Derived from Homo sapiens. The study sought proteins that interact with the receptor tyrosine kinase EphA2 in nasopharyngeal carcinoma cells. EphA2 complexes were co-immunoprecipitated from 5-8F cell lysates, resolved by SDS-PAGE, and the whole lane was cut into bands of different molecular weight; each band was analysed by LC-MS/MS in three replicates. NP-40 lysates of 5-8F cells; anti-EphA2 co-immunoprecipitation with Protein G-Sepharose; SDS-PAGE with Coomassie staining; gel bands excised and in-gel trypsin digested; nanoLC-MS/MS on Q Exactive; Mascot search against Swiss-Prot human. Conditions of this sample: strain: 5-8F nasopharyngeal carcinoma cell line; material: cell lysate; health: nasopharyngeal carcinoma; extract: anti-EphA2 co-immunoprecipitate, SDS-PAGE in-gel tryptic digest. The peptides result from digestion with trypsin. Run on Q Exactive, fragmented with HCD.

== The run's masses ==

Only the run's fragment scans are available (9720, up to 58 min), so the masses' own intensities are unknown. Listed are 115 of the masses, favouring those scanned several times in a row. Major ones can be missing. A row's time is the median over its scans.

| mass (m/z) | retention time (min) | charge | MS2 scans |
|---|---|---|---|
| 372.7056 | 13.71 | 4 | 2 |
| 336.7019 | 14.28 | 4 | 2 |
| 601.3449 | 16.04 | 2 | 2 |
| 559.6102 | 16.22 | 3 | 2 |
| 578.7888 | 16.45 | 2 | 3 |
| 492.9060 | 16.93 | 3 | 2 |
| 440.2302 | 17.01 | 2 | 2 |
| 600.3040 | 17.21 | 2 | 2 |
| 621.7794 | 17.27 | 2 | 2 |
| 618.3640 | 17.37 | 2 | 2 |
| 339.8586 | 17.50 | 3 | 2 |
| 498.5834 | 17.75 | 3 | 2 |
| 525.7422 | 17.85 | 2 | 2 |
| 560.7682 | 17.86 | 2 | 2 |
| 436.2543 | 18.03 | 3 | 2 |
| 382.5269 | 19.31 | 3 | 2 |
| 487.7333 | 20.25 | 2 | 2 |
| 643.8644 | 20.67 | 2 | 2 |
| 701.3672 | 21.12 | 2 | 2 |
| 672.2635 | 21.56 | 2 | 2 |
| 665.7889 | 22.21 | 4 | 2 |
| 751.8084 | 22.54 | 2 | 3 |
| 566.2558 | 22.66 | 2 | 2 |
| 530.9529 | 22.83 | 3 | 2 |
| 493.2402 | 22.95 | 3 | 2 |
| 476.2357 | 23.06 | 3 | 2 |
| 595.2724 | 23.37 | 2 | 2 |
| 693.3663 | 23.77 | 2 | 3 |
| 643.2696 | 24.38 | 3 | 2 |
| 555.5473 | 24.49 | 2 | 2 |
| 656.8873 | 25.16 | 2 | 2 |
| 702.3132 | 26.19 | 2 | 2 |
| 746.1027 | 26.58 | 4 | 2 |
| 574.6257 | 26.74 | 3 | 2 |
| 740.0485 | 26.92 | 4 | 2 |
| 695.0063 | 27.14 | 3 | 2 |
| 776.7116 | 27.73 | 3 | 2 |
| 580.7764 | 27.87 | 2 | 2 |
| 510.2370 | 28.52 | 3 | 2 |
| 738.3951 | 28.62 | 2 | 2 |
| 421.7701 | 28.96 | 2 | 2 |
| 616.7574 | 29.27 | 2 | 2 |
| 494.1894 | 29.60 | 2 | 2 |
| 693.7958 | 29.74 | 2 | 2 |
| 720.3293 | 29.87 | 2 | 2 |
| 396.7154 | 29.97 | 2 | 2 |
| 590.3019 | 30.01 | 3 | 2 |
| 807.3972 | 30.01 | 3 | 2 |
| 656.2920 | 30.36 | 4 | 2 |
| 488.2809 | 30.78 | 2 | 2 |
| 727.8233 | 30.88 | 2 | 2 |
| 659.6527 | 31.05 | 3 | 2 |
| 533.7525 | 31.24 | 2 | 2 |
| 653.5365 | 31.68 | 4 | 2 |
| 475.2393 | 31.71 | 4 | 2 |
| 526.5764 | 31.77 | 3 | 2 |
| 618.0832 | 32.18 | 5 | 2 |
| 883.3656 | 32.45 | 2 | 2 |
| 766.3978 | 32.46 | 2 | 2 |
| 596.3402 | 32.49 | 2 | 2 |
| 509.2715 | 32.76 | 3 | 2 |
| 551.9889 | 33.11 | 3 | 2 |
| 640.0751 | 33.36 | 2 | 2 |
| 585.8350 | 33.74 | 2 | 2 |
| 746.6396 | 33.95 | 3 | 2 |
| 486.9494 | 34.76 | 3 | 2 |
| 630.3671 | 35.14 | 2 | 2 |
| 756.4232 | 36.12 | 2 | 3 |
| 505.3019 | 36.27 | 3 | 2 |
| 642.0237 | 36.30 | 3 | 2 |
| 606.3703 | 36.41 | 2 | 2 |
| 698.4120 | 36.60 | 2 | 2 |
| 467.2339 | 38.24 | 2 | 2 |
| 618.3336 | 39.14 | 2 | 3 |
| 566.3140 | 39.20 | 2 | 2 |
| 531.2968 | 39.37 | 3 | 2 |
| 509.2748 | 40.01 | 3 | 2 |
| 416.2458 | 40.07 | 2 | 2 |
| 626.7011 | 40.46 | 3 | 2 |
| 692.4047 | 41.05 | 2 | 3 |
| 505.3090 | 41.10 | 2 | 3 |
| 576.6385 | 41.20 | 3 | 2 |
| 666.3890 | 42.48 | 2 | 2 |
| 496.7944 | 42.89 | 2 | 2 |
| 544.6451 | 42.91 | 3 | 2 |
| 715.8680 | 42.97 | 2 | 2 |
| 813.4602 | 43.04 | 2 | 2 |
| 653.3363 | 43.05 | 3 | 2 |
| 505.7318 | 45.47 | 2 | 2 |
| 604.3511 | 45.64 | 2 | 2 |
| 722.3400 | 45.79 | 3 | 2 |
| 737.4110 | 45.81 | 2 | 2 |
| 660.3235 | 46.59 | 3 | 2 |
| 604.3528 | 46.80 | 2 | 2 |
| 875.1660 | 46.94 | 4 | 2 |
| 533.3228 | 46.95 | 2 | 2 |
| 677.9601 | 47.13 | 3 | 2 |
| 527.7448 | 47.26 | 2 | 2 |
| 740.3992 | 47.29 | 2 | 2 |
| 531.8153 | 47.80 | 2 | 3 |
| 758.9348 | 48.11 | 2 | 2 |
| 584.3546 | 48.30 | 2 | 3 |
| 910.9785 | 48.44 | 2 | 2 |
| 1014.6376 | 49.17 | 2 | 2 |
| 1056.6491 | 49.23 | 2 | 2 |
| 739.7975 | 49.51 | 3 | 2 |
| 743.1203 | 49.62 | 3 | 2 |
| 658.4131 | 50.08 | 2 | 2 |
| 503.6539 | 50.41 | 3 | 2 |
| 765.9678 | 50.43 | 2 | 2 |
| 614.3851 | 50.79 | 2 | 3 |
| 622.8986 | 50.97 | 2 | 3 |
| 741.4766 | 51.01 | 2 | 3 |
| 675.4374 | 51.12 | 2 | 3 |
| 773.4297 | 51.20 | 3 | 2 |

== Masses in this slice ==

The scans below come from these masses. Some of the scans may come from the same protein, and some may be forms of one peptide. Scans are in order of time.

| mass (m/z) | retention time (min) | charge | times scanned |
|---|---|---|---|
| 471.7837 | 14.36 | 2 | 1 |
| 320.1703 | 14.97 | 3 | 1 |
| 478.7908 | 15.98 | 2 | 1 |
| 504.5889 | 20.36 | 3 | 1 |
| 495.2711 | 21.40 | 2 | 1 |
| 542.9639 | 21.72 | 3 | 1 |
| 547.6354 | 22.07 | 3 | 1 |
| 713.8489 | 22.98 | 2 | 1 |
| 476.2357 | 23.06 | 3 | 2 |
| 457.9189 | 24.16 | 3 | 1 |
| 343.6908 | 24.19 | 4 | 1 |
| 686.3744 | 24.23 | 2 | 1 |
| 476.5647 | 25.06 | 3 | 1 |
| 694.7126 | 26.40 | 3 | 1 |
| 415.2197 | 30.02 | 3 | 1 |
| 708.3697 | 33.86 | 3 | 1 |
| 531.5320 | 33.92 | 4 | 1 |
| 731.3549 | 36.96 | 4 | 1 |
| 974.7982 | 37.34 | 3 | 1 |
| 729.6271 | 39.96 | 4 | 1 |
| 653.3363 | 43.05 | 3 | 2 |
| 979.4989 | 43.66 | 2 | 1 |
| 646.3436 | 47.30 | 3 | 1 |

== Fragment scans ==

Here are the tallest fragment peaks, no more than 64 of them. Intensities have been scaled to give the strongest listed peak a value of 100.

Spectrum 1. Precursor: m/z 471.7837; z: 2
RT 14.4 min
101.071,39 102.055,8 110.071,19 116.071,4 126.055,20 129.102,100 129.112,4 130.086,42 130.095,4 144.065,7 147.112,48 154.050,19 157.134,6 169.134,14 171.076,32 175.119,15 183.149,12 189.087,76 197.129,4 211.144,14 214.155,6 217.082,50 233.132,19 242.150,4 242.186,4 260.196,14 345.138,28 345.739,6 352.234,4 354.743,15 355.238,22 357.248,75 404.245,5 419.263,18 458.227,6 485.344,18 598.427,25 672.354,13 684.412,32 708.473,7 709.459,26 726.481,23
Fragment ions: 147.11 y1+, 260.20 y2+, 357.25 y3+, 485.34 y4+, 598.43 y5+, 726.48 y6+, 217.08 b2+, 345.14 b3+, 458.23 b4+, 129.10 y1-H2O+, 130.09 y1-NH3+, 242.19 y2-H2O+, 709.46 y6-NH3+, 355.24 y6-NH3++, 419.26 y7-H2O++, 189.09 a2+, 183.15 internal-PL-CO, 211.14 internal-PL, 214.16 internal-QL-CO, 242.15 internal-QL, 101.07 imm Q, 102.06 imm E
Suggested sequence: SEQLKPLK
Est. probability: 99%
From: Ephrin type-A receptor 2 (EPHA2, P29317)

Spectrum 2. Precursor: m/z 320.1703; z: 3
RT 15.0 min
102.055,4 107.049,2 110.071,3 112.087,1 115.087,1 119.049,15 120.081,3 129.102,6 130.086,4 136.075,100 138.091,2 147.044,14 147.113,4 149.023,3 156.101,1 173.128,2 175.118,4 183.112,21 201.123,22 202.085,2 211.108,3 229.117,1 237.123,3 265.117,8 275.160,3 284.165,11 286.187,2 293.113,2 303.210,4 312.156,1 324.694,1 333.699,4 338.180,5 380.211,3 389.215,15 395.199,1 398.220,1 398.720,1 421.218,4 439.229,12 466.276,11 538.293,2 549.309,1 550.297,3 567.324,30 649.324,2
Fragment ions: 147.11 y1+, 303.21 y2+, 466.28 y3+, 567.32 y4+, 284.17 y4++, 333.70 y5++, 398.22 y6++, 293.11 b2+, 129.10 y1-H2O+, 130.09 y1-NH3+, 286.19 y2-NH3+, 549.31 y4-H2O+, 550.30 y4-NH3+, 275.16 y4-H2O++, 324.69 y5-H2O++, 389.22 y6-H2O++, 265.12 a2+, 173.13 internal-VT-CO, 183.11 internal-VT-H2O, 201.12 internal-VT, 211.11 internal-EV-H2O, 229.12 internal-EV, 421.22 internal-TYR, 102.06 imm E, 112.09 imm R-NH3, 136.08 imm Y, 398.72 y6++ iso1
Suggested sequence: YEVTYRK
Est. probability: 99%
From: Ephrin type-A receptor 2 (EPHA2, P29317)

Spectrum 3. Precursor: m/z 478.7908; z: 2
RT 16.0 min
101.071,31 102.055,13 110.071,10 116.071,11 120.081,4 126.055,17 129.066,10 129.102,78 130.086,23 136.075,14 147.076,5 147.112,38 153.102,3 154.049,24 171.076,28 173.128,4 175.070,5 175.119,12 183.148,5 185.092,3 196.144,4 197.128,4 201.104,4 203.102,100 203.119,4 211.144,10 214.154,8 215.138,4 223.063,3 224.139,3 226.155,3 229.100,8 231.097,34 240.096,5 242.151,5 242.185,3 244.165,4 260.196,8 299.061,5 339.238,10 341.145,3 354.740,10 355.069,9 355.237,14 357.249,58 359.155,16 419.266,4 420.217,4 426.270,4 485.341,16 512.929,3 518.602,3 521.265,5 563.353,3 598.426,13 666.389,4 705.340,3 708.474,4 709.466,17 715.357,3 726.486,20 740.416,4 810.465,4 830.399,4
Against scan 1, this peptide measures about 14.01 Da heavier. The peaks in common include scan 1's y1+, y2+, y3+, y4+, y5+ and y6+. Shifted by that mass: that scan's b2+ to 231.10, b3+ to 359.16.
Fragment ions: 147.11 y1+, 260.20 y2+, 357.25 y3+, 485.34 y4+, 598.43 y5+, 726.49 y6+, 231.10 b2+, 359.16 b3+, 810.47 b7+, 129.10 y1-H2O+, 130.09 y1-NH3+, 242.19 y2-H2O+, 339.24 y3-H2O+, 426.27 y7-H2O++, 341.15 b3-H2O+, 203.10 a2+, 183.15 internal-PL-CO, 211.14 internal-PL, 214.15 internal-QL-CO, 226.16 internal-KP, 242.15 internal-QL, 101.07 imm Q
Suggested sequence: SE[Methyl]QLKPLK
Est. probability: 85%
From: Ephrin type-A receptor 2 (EPHA2, P29317)

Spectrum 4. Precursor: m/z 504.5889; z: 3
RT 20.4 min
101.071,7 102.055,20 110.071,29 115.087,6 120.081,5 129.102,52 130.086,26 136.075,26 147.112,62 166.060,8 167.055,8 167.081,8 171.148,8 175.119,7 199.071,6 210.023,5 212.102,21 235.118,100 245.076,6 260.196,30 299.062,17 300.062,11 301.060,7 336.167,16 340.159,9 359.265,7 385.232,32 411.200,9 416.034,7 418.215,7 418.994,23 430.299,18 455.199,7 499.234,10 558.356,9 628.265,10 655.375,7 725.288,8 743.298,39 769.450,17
Fragment ions: 147.11 y1+, 260.20 y2+, 359.27 y3+, 430.30 y4+, 558.36 y5+, 769.45 y7+, 385.23 y7++, 235.12 b2+, 336.17 b3+, 499.23 b4+, 628.27 b5+, 743.30 b6+, 129.10 y1-H2O+, 130.09 y1-NH3+, 655.38 y6-NH3+, 725.29 b6-H2O+, 212.10 internal-PN, 245.08 internal-ED, 340.16 internal-PNQ, 411.20 internal-PNQA, 101.07 imm Q, 102.06 imm E, 110.07 imm H, 136.08 imm Y
Suggested sequence: PHTYEDPNQAVLK
Est. probability: 99%
From: Ephrin type-A receptor 2 (EPHA2, P29317)

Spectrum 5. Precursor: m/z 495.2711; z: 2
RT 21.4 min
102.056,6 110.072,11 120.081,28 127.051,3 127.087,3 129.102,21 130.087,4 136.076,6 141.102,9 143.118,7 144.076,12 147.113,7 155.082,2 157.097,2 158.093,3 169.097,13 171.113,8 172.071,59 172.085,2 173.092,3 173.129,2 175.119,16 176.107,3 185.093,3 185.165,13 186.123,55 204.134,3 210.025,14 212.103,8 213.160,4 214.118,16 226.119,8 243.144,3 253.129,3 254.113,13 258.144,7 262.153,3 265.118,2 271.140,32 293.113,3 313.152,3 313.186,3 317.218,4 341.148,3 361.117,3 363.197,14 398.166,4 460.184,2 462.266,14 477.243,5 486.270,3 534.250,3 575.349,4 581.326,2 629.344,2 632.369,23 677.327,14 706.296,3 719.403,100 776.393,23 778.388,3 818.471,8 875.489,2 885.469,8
Fragment ions: 175.12 y1+, 262.15 y2+, 363.20 y3+, 462.27 y4+, 575.35 y5+, 632.37 y6+, 719.40 y7+, 818.47 y8+, 875.49 y9+, 172.07 b2+, 271.14 b3+, 158.09 y1-NH3+, 253.13 b3-H2O+, 254.11 b3-NH3+, 341.15 b4-NH3+, 398.17 b5-NH3+, 144.08 a2+, 243.14 a3+, 486.27 prec-H2O++, 129.10 internal-GV-CO, 143.12 internal-GL-CO, 157.10 internal-GV, 171.11 internal-GL, 185.17 internal-LV-CO, 213.16 internal-LV, 258.14 internal-SGL
Suggested sequence: NGVSGLVTSR
Est. probability: 99%
From: Ephrin type-A receptor 2 (EPHA2, P29317)

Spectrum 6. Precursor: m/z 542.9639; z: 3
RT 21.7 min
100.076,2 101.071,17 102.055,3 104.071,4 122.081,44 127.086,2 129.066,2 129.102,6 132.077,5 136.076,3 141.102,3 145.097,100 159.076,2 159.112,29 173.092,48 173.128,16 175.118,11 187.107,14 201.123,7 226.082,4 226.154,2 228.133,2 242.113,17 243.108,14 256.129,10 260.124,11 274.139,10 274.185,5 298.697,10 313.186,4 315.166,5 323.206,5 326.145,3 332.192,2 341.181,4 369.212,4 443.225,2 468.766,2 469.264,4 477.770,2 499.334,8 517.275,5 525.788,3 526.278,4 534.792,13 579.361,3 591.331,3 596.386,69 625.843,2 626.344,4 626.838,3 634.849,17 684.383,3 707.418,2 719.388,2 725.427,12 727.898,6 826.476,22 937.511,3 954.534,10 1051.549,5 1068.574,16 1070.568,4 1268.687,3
Fragment ions: 175.12 y1+, 274.19 y2+, 499.33 y4+, 596.39 y5+, 298.70 y5++, 725.43 y6+, 826.48 y7+, 954.53 y8+, 477.77 y8++, 1068.57 y9+, 534.79 y9++, 591.33 y10++, 1268.69 y11+, 634.85 y11++, 684.38 y12++, 727.90 y13++, 173.09 b2+, 260.12 b3+, 579.36 y5-NH3+, 707.42 y6-H2O+, 937.51 y8-NH3+, 468.77 y8-H2O++, 1051.55 y9-NH3+, 525.79 y9-H2O++, 526.28 y9-NH3++, 625.84 y11-H2O++, 719.39 y13-NH3++, 242.11 b3-H2O+, 341.18 b4-H2O+, 145.10 a2+, 159.08 internal-AS, 159.11 internal-SV-CO, 173.13 internal-SI-CO, 187.11 internal-SV, 201.12 internal-SI, 226.15 internal-PK, 228.13 internal-IN, 243.11 internal-NQ, 256.13 internal-SVS-H2O, 274.14 internal-SVS, 315.17 internal-SIN, 323.21 internal-PPK, 443.23 internal-SINQ, 101.07 imm Q, 102.06 imm E
Suggested sequence: TASVSINQTEPPKVR
Est. probability: 99%
From: Ephrin type-A receptor 2 (EPHA2, P29317)

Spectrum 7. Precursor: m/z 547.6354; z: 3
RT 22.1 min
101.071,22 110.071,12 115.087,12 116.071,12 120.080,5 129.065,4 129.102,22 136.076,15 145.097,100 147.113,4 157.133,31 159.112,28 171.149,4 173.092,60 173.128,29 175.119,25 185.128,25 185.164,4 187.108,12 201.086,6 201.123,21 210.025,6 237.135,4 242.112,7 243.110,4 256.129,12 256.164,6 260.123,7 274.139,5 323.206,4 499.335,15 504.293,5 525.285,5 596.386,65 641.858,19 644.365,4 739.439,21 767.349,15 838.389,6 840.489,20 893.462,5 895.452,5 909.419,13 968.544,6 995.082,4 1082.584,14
Compared with scan 6, this peptide measures about 14.01 Da heavier. Recurring here: scan 6's b2+, b3+, y1+, y4+ and y5+. Moved by the same mass, divided by the ion's charge: scan 6's y6+ to 739.44, y7+ to 840.49, y8+ to 968.54, y9+ to 1082.58, y11++ to 641.86.
Fragment ions: 175.12 y1+, 499.34 y4+, 596.39 y5+, 739.44 y6+, 840.49 y7+, 968.54 y8+, 1082.58 y9+, 641.86 y11++, 173.09 b2+, 260.12 b3+, 242.11 b3-H2O+, 145.10 a2+, 159.11 internal-SV-CO, 173.13 internal-SI-CO, 187.11 internal-SV, 201.12 internal-SI, 243.11 internal-NQ, 256.13 internal-SVS-H2O, 274.14 internal-SVS, 323.21 internal-PPK, 101.07 imm Q
Suggested sequence: TASVSINQTE[Methyl]PPKVR
Est. probability: 90%
From: Ephrin type-A receptor 2 (EPHA2, P29317)

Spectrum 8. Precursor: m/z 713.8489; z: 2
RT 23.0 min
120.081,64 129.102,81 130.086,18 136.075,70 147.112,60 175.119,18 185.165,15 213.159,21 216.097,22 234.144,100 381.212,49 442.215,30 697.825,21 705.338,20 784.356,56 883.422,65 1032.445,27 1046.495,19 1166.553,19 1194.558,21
Fragment ions: 147.11 y1+, 234.14 y2+, 381.21 y3+, 784.36 b7+, 883.42 b8+, 442.22 b8++, 1046.50 b9+, 129.10 y1-H2O+, 130.09 y1-NH3+, 705.34 prec-NH3++, 216.10 internal-QS, 120.08 imm F, 136.08 imm Y
Suggested sequence: ARQSPEDVYFSK
Est. probability: 90%
From: Ephrin type-A receptor 2 (EPHA2, P29317)

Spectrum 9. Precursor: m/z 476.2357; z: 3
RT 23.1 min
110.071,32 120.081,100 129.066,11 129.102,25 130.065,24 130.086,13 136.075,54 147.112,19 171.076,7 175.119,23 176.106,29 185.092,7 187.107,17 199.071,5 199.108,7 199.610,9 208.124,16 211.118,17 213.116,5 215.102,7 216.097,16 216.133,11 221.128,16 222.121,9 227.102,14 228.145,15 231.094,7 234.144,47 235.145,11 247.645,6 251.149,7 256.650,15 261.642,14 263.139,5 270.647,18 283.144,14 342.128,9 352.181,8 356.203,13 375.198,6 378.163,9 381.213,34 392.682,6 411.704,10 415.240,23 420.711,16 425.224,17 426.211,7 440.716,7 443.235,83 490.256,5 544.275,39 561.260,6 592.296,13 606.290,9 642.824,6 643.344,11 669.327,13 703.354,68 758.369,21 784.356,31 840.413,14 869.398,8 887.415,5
Same neutral mass as scan 8, at another charge and at about the same time. Shared peaks include scan 8's b7+, y1+, y2+ and y3+.
Fragment ions: 147.11 y1+, 234.14 y2+, 381.21 y3+, 544.28 y4+, 643.34 y5+, 758.37 y6+, 887.42 y7+, 228.15 b2+, 356.20 b3+, 443.24 b4+, 222.12 b4++, 270.65 b5++, 669.33 b6+, 784.36 b7+, 392.68 b7++, 129.10 y1-H2O+, 130.09 y1-NH3+, 216.13 y2-H2O+, 869.40 y7-H2O+, 211.12 b2-NH3+, 425.22 b4-H2O+, 426.21 b4-NH3+, 213.12 b4-H2O++, 261.64 b5-H2O++, 415.24 a4+, 185.09 internal-SP, 187.11 internal-DV-CO, 199.11 internal-PE-CO, 215.10 internal-DV, 216.10 internal-QS, 227.10 internal-PE, 235.15 internal-VY-CO, 263.14 internal-VY, 342.13 internal-PED, 378.16 internal-DVY, 120.08 imm F, 136.08 imm Y
Suggested sequence: ARQSPEDVYFSK
Est. probability: 99%
From: Ephrin type-A receptor 2 (EPHA2, P29317)

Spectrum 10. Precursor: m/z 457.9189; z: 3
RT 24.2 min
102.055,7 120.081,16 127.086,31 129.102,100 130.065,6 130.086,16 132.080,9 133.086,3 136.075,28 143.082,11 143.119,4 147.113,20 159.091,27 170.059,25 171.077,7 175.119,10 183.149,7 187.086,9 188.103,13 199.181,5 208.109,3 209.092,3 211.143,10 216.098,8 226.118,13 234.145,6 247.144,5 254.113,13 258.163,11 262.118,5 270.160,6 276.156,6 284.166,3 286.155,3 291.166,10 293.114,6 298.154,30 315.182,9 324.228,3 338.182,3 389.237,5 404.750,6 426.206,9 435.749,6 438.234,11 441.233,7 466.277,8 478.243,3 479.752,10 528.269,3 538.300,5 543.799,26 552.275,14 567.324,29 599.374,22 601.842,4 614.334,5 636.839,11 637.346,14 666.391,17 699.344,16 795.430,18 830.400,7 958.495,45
Compared with scan 2, this peptide measures about 413.25 Da heavier. Recurring here: that scan's y1+, y3+, y4+ and y4++.
Fragment ions: 147.11 y1+, 466.28 y3+, 567.32 y4+, 284.17 y4++, 666.39 y5+, 795.43 y6+, 958.50 y7+, 479.75 y7++, 543.80 y8++, 636.84 y9++, 286.16 b2+, 129.10 y1-H2O+, 130.09 y1-NH3+, 258.16 a2+, 478.24 internal-WKY, 102.06 imm E, 136.08 imm Y, 159.09 imm W, 637.35 y9++ iso1
Suggested sequence: VWKYEVTYRK
Est. probability: 99%
From: Ephrin type-A receptor 2 (EPHA2, P29317)
Another precursor seems to contribute: NTFNFGSK, 2+, precursor 457.72. Ions: 216.10 b2+, 234.15 y2+, 291.17 y3+, 438.23 y4+, 552.28 y5+, 699.34 y6+

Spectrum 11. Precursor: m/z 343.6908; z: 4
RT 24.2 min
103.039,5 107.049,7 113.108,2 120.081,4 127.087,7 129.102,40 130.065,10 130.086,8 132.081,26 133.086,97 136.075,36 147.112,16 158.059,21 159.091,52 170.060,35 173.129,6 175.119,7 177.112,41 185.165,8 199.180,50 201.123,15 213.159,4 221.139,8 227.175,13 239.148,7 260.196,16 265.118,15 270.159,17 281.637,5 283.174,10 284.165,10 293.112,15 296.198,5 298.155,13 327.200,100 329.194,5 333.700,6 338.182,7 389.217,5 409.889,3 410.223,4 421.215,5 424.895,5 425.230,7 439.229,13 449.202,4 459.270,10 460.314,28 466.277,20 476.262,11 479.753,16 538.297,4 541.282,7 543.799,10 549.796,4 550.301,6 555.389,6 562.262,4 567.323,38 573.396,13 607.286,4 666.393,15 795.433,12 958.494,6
Same neutral mass as scan 10, in a different charge state and at about the same time. Recurring here: that scan's y3+, y4+, y4++, y5+, y6+, y7+, y7++ and y8++.
Fragment ions: 147.11 y1+, 466.28 y3+, 567.32 y4+, 284.17 y4++, 666.39 y5+, 333.70 y5++, 795.43 y6+, 958.49 y7+, 479.75 y7++, 543.80 y8++, 424.90 y9+++, 129.10 y1-H2O+, 130.09 y1-NH3+, 550.30 y4-NH3+, 389.22 y6-H2O++, 607.29 internal-WKYE, 136.08 imm Y, 159.09 imm W, 425.23 y9+++ iso1
Suggested sequence: VWKYEVTYRK
Est. probability: 99%
From: Ephrin type-A receptor 2 (EPHA2, P29317)

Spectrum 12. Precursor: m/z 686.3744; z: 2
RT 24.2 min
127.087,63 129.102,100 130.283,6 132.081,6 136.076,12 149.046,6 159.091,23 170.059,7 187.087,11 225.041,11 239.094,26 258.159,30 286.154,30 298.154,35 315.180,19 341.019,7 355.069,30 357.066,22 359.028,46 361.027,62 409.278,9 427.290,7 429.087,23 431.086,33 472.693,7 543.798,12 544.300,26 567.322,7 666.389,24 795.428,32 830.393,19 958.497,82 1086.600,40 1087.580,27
The same neutral mass as scan 11, in a different charge state and at about the same time. Recurring here: that scan's y4+, y5+, y6+, y7+ and y8++.
Fragment ions: 567.32 y4+, 666.39 y5+, 795.43 y6+, 958.50 y7+, 1086.60 y8+, 543.80 y8++, 286.15 b2+, 129.10 y1-H2O+, 258.16 a2+, 136.08 imm Y, 159.09 imm W
Suggested sequence: VWKYEVTYRK
Est. probability: 99%
From: Ephrin type-A receptor 2 (EPHA2, P29317)

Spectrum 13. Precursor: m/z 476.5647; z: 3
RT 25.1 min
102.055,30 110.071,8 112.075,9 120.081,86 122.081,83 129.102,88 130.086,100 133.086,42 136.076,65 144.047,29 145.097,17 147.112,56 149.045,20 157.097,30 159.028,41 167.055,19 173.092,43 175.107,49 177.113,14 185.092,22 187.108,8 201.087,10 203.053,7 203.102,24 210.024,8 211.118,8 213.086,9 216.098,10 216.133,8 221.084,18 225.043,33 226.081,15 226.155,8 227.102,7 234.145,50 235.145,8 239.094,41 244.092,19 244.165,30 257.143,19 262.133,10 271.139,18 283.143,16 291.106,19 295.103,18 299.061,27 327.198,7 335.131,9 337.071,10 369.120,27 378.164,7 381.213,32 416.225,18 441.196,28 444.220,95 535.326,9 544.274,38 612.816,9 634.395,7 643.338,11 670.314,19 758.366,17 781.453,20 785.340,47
Compared with scan 9, this peptide measures about 0.99 Da heavier. Shared peaks include scan 9's y1+, y2+, y3+, y4+, y5+ and y6+. Moved by the same mass, divided by the ion's charge: that scan's b4+ to 444.22, b5++ to 271.14, b6+ to 670.31, b7+ to 785.34.
Fragment ions: 147.11 y1+, 234.15 y2+, 381.21 y3+, 544.27 y4+, 643.34 y5+, 758.37 y6+, 444.22 b4+, 271.14 b5++, 670.31 b6+, 785.34 b7+, 129.10 y1-H2O+, 130.09 y1-NH3+, 216.13 y2-H2O+, 211.12 b2-NH3+, 262.13 b5-H2O++, 416.23 a4+, 378.16 internal-DVY, 441.20 internal-PEDV, 102.06 imm E, 120.08 imm F, 136.08 imm Y, 235.15 y2+ iso1
Suggested sequence: ARQ[Deamidated]SPEDVYFSK
Est. probability: 95%
From: Ephrin type-A receptor 2 (EPHA2, P29317)

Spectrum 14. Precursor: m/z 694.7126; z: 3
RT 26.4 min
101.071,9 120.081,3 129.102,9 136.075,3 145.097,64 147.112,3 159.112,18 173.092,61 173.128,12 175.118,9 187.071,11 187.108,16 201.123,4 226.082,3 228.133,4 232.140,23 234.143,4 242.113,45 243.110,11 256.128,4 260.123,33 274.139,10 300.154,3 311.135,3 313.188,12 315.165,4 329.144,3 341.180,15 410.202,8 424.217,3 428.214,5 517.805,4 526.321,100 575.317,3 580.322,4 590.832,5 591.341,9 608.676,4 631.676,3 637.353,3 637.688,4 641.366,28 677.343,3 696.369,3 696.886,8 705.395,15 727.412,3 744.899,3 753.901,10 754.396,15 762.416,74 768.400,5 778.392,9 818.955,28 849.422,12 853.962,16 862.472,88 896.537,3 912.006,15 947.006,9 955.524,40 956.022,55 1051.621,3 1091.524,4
Against scan 6, this peptide measures about 455.25 Da heavier. Recurring here: scan 6's b2+, b3+ and y1+. Shifted by that mass, divided by the ion's charge: scan 6's y5++ to 526.32 (y9++ here), y8++ to 705.40 (y12++ here), y9++ to 762.42 (y13++ here), y10++ to 818.96 (y14++ here), y11++ to 862.47 (y15++ here).
Fragment ions: 175.12 y1+, 232.14 y2+, 526.32 y9++, 641.37 y11++, 705.40 y12++, 762.42 y13++, 818.96 y14++, 862.47 y15++, 912.01 y16++, 955.52 y17++, 637.35 y17+++, 173.09 b2+, 260.12 b3+, 517.81 y9-NH3++, 696.89 y12-NH3++, 753.90 y13-NH3++, 853.96 y15-NH3++, 947.01 y17-NH3++, 242.11 b3-H2O+, 341.18 b4-H2O+, 428.21 b5-H2O+, 145.10 a2+, 159.11 internal-SV-CO, 173.13 internal-SI-CO, 187.07 internal-EG, 187.11 internal-SV, 201.12 internal-SI, 228.13 internal-IN, 243.11 internal-NQ, 256.13 internal-SVS-H2O, 274.14 internal-SVS, 300.15 internal-LEG, 315.17 internal-SIN, 101.07 imm Q, 637.69 y17+++ iso1, 754.40 y13-NH3++ iso1, 956.02 y17++ iso1
Suggested sequence: TASVSINQTEPPKVRLEGR
Est. probability: 99%
From: Ephrin type-A receptor 2 (EPHA2, P29317)

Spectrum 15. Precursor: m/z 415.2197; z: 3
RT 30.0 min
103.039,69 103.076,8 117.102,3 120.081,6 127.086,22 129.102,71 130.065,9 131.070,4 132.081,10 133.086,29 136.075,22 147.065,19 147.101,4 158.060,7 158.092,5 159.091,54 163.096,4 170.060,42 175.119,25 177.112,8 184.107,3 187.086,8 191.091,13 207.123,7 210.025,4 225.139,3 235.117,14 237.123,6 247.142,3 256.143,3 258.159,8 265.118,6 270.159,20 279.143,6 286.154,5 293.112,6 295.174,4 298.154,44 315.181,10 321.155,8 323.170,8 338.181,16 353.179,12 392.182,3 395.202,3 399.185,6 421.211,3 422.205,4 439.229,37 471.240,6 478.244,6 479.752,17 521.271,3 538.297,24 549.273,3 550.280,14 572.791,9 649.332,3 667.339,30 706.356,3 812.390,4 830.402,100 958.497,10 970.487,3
Compared with scan 11, this peptide measures about 128.10 Da lighter. Moved by the same mass: scan 11's y3+ to 338.18 (y2+ here), y4+ to 439.23 (y3+ here), y5+ to 538.30 (y4+ here), y6+ to 667.34 (y5+ here), y7+ to 830.40 (y6+ here).
Fragment ions: 175.12 y1+, 338.18 y2+, 439.23 y3+, 538.30 y4+, 667.34 y5+, 830.40 y6+, 958.50 y7+, 479.75 y7++, 572.79 y8++, 286.15 b2+, 706.36 b5+, 158.09 y1-NH3+, 321.16 y2-NH3+, 422.21 y3-NH3+, 521.27 y4-NH3+, 649.33 y5-H2O+, 812.39 y6-H2O+, 471.24 y7-NH3++, 258.16 a2+, 237.12 internal-TY-CO, 265.12 internal-TY, 293.11 internal-YE, 315.18 internal-WK, 392.18 internal-YEV, 478.24 internal-WKY, 136.08 imm Y, 159.09 imm W
Suggested sequence: VWKYEVTYR
Est. probability: 99%
From: Ephrin type-A receptor 2 (EPHA2, P29317)

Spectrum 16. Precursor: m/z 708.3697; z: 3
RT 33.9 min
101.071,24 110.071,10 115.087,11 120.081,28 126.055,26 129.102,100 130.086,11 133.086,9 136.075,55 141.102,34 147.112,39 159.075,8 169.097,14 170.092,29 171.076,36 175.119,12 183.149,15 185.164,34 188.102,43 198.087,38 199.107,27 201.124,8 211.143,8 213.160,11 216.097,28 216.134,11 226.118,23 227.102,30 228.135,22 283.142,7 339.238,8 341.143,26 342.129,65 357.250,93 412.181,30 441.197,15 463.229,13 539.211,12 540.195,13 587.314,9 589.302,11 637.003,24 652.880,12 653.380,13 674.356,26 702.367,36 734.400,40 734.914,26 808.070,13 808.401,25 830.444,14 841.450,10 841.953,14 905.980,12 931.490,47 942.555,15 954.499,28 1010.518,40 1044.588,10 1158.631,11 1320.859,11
Fragment ions: 147.11 y1+, 357.25 y3+, 942.56 y8+, 652.88 y11++, 734.40 y12++, 841.45 y14++, 905.98 y15++, 954.50 y16++, 216.10 b2+, 129.10 y1-H2O+, 130.09 y1-NH3+, 339.24 y3-H2O+, 198.09 b2-H2O+, 539.21 b5-H2O+, 540.20 b5-NH3+, 101.07 a1+, 188.10 a2+, 702.37 prec-H2O+++, 342.13 internal-PED, 441.20 internal-PEDV, 120.08 imm F, 136.08 imm Y, 653.38 y11++ iso1, 841.95 y14++ iso1
Suggested sequence: QSPEDVYFSKSEQLKPLK
Est. probability: 90%
From: Ephrin type-A receptor 2 (EPHA2, P29317)

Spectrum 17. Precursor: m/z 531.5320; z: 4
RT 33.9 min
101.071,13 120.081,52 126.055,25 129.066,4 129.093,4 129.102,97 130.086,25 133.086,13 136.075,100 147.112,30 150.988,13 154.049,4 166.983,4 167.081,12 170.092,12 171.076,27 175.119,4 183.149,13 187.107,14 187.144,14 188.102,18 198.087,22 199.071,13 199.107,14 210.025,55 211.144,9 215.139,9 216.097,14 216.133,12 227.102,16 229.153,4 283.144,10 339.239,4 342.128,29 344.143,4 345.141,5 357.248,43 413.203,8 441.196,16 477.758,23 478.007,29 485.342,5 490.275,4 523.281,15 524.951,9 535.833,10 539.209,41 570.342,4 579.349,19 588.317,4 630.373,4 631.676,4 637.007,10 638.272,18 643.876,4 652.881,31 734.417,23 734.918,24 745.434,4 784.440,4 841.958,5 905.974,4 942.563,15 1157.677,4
The same neutral mass as scan 16, at another charge and at about the same time. The peaks in common include that scan's b2+, y1+, y3+, y8+, y11++, y12++ and y15++.
Fragment ions: 147.11 y1+, 357.25 y3+, 485.34 y4+, 942.56 y8+, 535.83 y9++, 1157.68 y10+, 579.35 y10++, 652.88 y11++, 734.42 y12++, 905.97 y15++, 477.76 y16++++, 216.10 b2+, 129.10 y1-H2O+, 130.09 y1-NH3+, 339.24 y3-H2O+, 570.34 y10-H2O++, 643.88 y11-H2O++, 198.09 b2-H2O+, 199.07 b2-NH3+, 539.21 b5-H2O+, 638.27 b6-H2O+, 101.07 a1+, 188.10 a2+, 183.15 internal-PL-CO, 199.11 internal-PE-CO, 211.14 internal-PL, 216.13 internal-SK, 227.10 internal-PE, 342.13 internal-PED, 344.14 internal-EDV, 345.14 internal-SEQ, 441.20 internal-PEDV, 120.08 imm F, 136.08 imm Y, 478.01 y16++++ iso1, 734.92 y12++ iso1
Suggested sequence: QSPEDVYFSKSEQLKPLK
Est. probability: 99%
From: Ephrin type-A receptor 2 (EPHA2, P29317)

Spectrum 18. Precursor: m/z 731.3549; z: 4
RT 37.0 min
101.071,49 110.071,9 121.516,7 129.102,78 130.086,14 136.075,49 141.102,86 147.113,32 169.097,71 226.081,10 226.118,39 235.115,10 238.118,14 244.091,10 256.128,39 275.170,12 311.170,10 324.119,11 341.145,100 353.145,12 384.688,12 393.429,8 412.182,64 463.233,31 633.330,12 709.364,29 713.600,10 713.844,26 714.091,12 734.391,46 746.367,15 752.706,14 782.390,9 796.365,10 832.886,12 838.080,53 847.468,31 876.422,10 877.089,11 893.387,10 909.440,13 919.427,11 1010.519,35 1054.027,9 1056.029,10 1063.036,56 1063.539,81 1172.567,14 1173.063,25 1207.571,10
Fragment ions: 147.11 y1+, 275.17 y3+, 463.23 y5+, 633.33 y7+, 734.39 y8+, 847.47 y9+, 1063.04 y20++, 752.71 y21+++, 713.60 y27++++, 169.10 b2+, 412.18 b4+, 129.10 y1-H2O+, 130.09 y1-NH3+, 1054.03 y20-H2O++, 141.10 a2+, 226.12 internal-PQ, 238.12 internal-PAS-H2O, 244.09 internal-QD, 256.13 internal-PAS, 341.15 internal-PQD, 101.07 imm Q, 110.07 imm H, 136.08 imm Y, 1063.54 y20++ iso1
Suggested sequence: APQDPASMPC[Carbamidomethyl]TR[Methyl]PPSAPHYLTAVGMGAK
Est. probability: 35%
From: Ephrin type-A receptor 2 (EPHA2, P29317), if the peptide is right

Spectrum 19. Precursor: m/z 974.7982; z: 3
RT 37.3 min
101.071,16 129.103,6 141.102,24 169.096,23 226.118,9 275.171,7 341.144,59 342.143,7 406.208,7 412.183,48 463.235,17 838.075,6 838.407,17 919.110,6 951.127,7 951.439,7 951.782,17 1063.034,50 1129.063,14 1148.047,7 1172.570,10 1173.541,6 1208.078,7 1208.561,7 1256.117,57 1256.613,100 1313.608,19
Fragment ions: 275.17 y3+, 406.21 y4+, 463.24 y5+, 1063.03 y20++, 1256.12 y24++, 1313.61 y25++, 951.13 y27+++, 169.10 b2+, 412.18 b4+, 129.10 y1-H2O+, 141.10 a2+, 226.12 internal-PQ, 341.14 internal-PQD, 101.07 imm Q, 1256.61 y24++ iso1
Suggested sequence: APQDPASMPC[Carbamidomethyl]TR[Methyl]PPSAPHYLTAVGMGAK
Est. probability: 30%
From: Ephrin type-A receptor 2 (EPHA2, P29317), if the peptide is right

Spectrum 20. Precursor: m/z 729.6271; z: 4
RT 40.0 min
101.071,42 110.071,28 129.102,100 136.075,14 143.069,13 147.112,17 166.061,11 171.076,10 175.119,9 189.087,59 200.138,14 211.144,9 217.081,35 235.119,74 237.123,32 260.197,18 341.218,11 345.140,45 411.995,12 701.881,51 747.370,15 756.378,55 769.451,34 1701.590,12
Fragment ions: 147.11 y1+, 260.20 y2+, 769.45 y7+, 756.38 y13++, 217.08 b2+, 345.14 b3+, 701.88 b12++, 129.10 y1-H2O+, 747.37 y13-H2O++, 189.09 a2+, 211.14 internal-PL, 235.12 internal-PH, 101.07 imm Q, 110.07 imm H, 136.08 imm Y
Suggested sequence: SEQLKPLKTYVDPHTYEDPNQAVLK via the M+2 peak
Est. probability: 90%
From: Ephrin type-A receptor 2 (EPHA2, P29317)

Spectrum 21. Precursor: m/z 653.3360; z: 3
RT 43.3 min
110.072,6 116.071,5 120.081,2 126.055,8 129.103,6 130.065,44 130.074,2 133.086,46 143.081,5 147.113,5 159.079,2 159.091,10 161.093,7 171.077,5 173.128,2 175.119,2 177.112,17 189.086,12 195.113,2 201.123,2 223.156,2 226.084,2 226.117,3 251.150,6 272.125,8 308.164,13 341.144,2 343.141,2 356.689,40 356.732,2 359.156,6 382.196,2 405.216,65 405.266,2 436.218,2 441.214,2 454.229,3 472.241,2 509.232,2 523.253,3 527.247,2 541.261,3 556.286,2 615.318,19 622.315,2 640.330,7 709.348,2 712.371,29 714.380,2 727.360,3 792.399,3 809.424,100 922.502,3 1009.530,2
Fragment ions: 175.12 y1+, 615.32 y5+, 308.16 y5++, 712.37 y6+, 356.69 y6++, 809.42 y7+, 405.22 y7++, 922.50 y8+, 1009.53 y9+, 189.09 b2+, 792.40 y7-NH3+, 171.08 b2-H2O+, 272.13 b3-H2O+, 359.16 b4-H2O+, 472.24 b5-H2O+, 161.09 a2+, 173.13 internal-SL-CO, 195.11 internal-PP, 201.12 internal-SL, 226.12 internal-PQ, 159.09 imm W
Suggested sequence: STTSLSVSWSIPPPQQSR
Est. probability: 90%
From: Ephrin type-A receptor 2 (EPHA2, P29317)

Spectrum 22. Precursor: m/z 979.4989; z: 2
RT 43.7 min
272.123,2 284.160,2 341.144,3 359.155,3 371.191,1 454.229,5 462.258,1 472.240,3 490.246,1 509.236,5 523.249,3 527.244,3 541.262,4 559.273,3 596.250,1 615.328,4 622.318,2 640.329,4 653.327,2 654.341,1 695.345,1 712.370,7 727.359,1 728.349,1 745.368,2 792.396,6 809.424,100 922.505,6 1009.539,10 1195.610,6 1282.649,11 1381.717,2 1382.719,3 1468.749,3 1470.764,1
The same neutral mass as scan 21, in a different charge state and at about the same time. The peaks in common include scan 21's y6+, y7+, y8+ and y9+.
Fragment ions: 712.37 y6+, 809.42 y7+, 922.51 y8+, 1009.54 y9+, 1195.61 y10+, 1282.65 y11+, 1381.72 y12+, 1468.75 y13+, 490.25 b5+, 695.35 y6-NH3+, 792.40 y7-NH3+, 272.12 b3-H2O+, 359.16 b4-H2O+, 472.24 b5-H2O+, 559.27 b6-H2O+, 745.37 b8-H2O+, 462.26 a5+, 1382.72 y12+ iso1
Suggested sequence: STTSLSVSWSIPPPQQSR
Est. probability: 99%
From: Ephrin type-A receptor 2 (EPHA2, P29317)

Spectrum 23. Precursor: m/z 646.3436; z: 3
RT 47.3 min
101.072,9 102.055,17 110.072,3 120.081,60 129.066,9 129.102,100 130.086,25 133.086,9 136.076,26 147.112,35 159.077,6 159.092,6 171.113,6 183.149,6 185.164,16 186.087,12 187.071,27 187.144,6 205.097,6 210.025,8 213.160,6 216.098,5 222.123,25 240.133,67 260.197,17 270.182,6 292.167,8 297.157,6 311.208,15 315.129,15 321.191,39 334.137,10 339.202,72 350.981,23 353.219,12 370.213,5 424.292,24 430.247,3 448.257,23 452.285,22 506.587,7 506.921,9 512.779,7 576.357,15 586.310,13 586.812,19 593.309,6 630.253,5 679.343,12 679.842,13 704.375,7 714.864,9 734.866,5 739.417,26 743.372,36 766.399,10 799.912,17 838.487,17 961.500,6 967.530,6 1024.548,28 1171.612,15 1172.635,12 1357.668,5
Fragment ions: 147.11 y1+, 260.20 y2+, 448.26 y4+, 576.36 y5+, 739.42 y6+, 370.21 y6++, 838.49 y7+, 967.53 y8+, 1024.55 y9+, 512.78 y9++, 1171.61 y10+, 586.31 y10++, 1357.67 y12+, 679.34 y12++, 714.86 y13++, 743.37 y14++, 799.91 y15++, 240.13 b2+, 339.20 b3+, 452.29 b4+, 766.40 b8+, 129.10 y1-H2O+, 130.09 y1-NH3+, 430.25 y4-H2O+, 734.87 y14-NH3++, 222.12 b2-H2O+, 321.19 b3-H2O+, 311.21 a3+, 424.29 a4+, 129.07 internal-GA, 159.08 internal-GE-CO, 171.11 internal-IG, 185.16 internal-VI-CO, 186.09 internal-GAG, 187.07 internal-GE, 205.10 internal-FG, 213.16 internal-VI, 270.18 internal-VIG, 292.17 internal-YK, 315.13 internal-GAGE, 334.14 internal-GEF, 101.07 imm Q, 102.06 imm E, 120.08 imm F, 136.08 imm Y, 679.84 y12++ iso1
Suggested sequence: [Gln->pyro-Glu]-QKVIGAGEFGEVYKGMLK
Est. probability: 99%
From: Ephrin type-A receptor 2 (EPHA2, P29317)

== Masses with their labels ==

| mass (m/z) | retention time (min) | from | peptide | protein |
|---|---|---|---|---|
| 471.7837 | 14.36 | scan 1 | SEQLKPLK | EPHA2 |
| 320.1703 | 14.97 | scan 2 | YEVTYRK | EPHA2 |
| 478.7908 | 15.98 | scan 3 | SE[Methyl]QLKPLK | EPHA2 |
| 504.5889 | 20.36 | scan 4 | PHTYEDPNQAVLK | EPHA2 |
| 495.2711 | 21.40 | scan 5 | NGVSGLVTSR | EPHA2 |
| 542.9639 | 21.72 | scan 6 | TASVSINQTEPPKVR | EPHA2 |
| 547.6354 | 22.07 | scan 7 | TASVSINQTE[Methyl]PPKVR | EPHA2 |
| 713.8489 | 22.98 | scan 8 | ARQSPEDVYFSK | EPHA2 |
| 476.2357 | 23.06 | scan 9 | ARQSPEDVYFSK | EPHA2 |
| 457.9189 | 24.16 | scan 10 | VWKYEVTYRK | EPHA2 |
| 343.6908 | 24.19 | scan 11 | VWKYEVTYRK | EPHA2 |
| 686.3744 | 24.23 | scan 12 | VWKYEVTYRK | EPHA2 |
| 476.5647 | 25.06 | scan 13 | ARQ[Deamidated]SPEDVYFSK | EPHA2 |
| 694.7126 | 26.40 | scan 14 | TASVSINQTEPPKVRLEGR | EPHA2 |
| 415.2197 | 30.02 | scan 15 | VWKYEVTYR | EPHA2 |
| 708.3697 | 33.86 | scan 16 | QSPEDVYFSKSEQLKPLK | EPHA2 |
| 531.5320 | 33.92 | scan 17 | QSPEDVYFSKSEQLKPLK | EPHA2 |
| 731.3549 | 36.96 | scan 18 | APQDPASMPC[Carbamidomethyl]TR[Methyl]PPSAPHYLTAVGMGAK (only a guess) | EPHA2, if the peptide is right |
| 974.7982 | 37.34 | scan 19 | APQDPASMPC[Carbamidomethyl]TR[Methyl]PPSAPHYLTAVGMGAK (only a guess) | EPHA2, if the peptide is right |
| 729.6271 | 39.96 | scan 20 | SEQLKPLKTYVDPHTYEDPNQAVLK via the M+2 peak | EPHA2 |
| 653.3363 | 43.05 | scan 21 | STTSLSVSWSIPPPQQSR | EPHA2 |
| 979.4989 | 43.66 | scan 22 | STTSLSVSWSIPPPQQSR | EPHA2 |
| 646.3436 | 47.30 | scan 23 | [Gln->pyro-Glu]-QKVIGAGEFGEVYKGMLK | EPHA2 |

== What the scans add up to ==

- Scans 1, 2, 3, 4, 5, 6, 7, 8, 9, 10, 11, 12, 13, 14, 15, 16, 17, 20, 21, 22 and 23: 13 peptides of Ephrin type-A receptor 2 (EPHA2, P29317). These scans cover residues 416-425, 429-475, 567-603 and 616-633 of its 976 residues. Scans 18 and 19 may belong here too.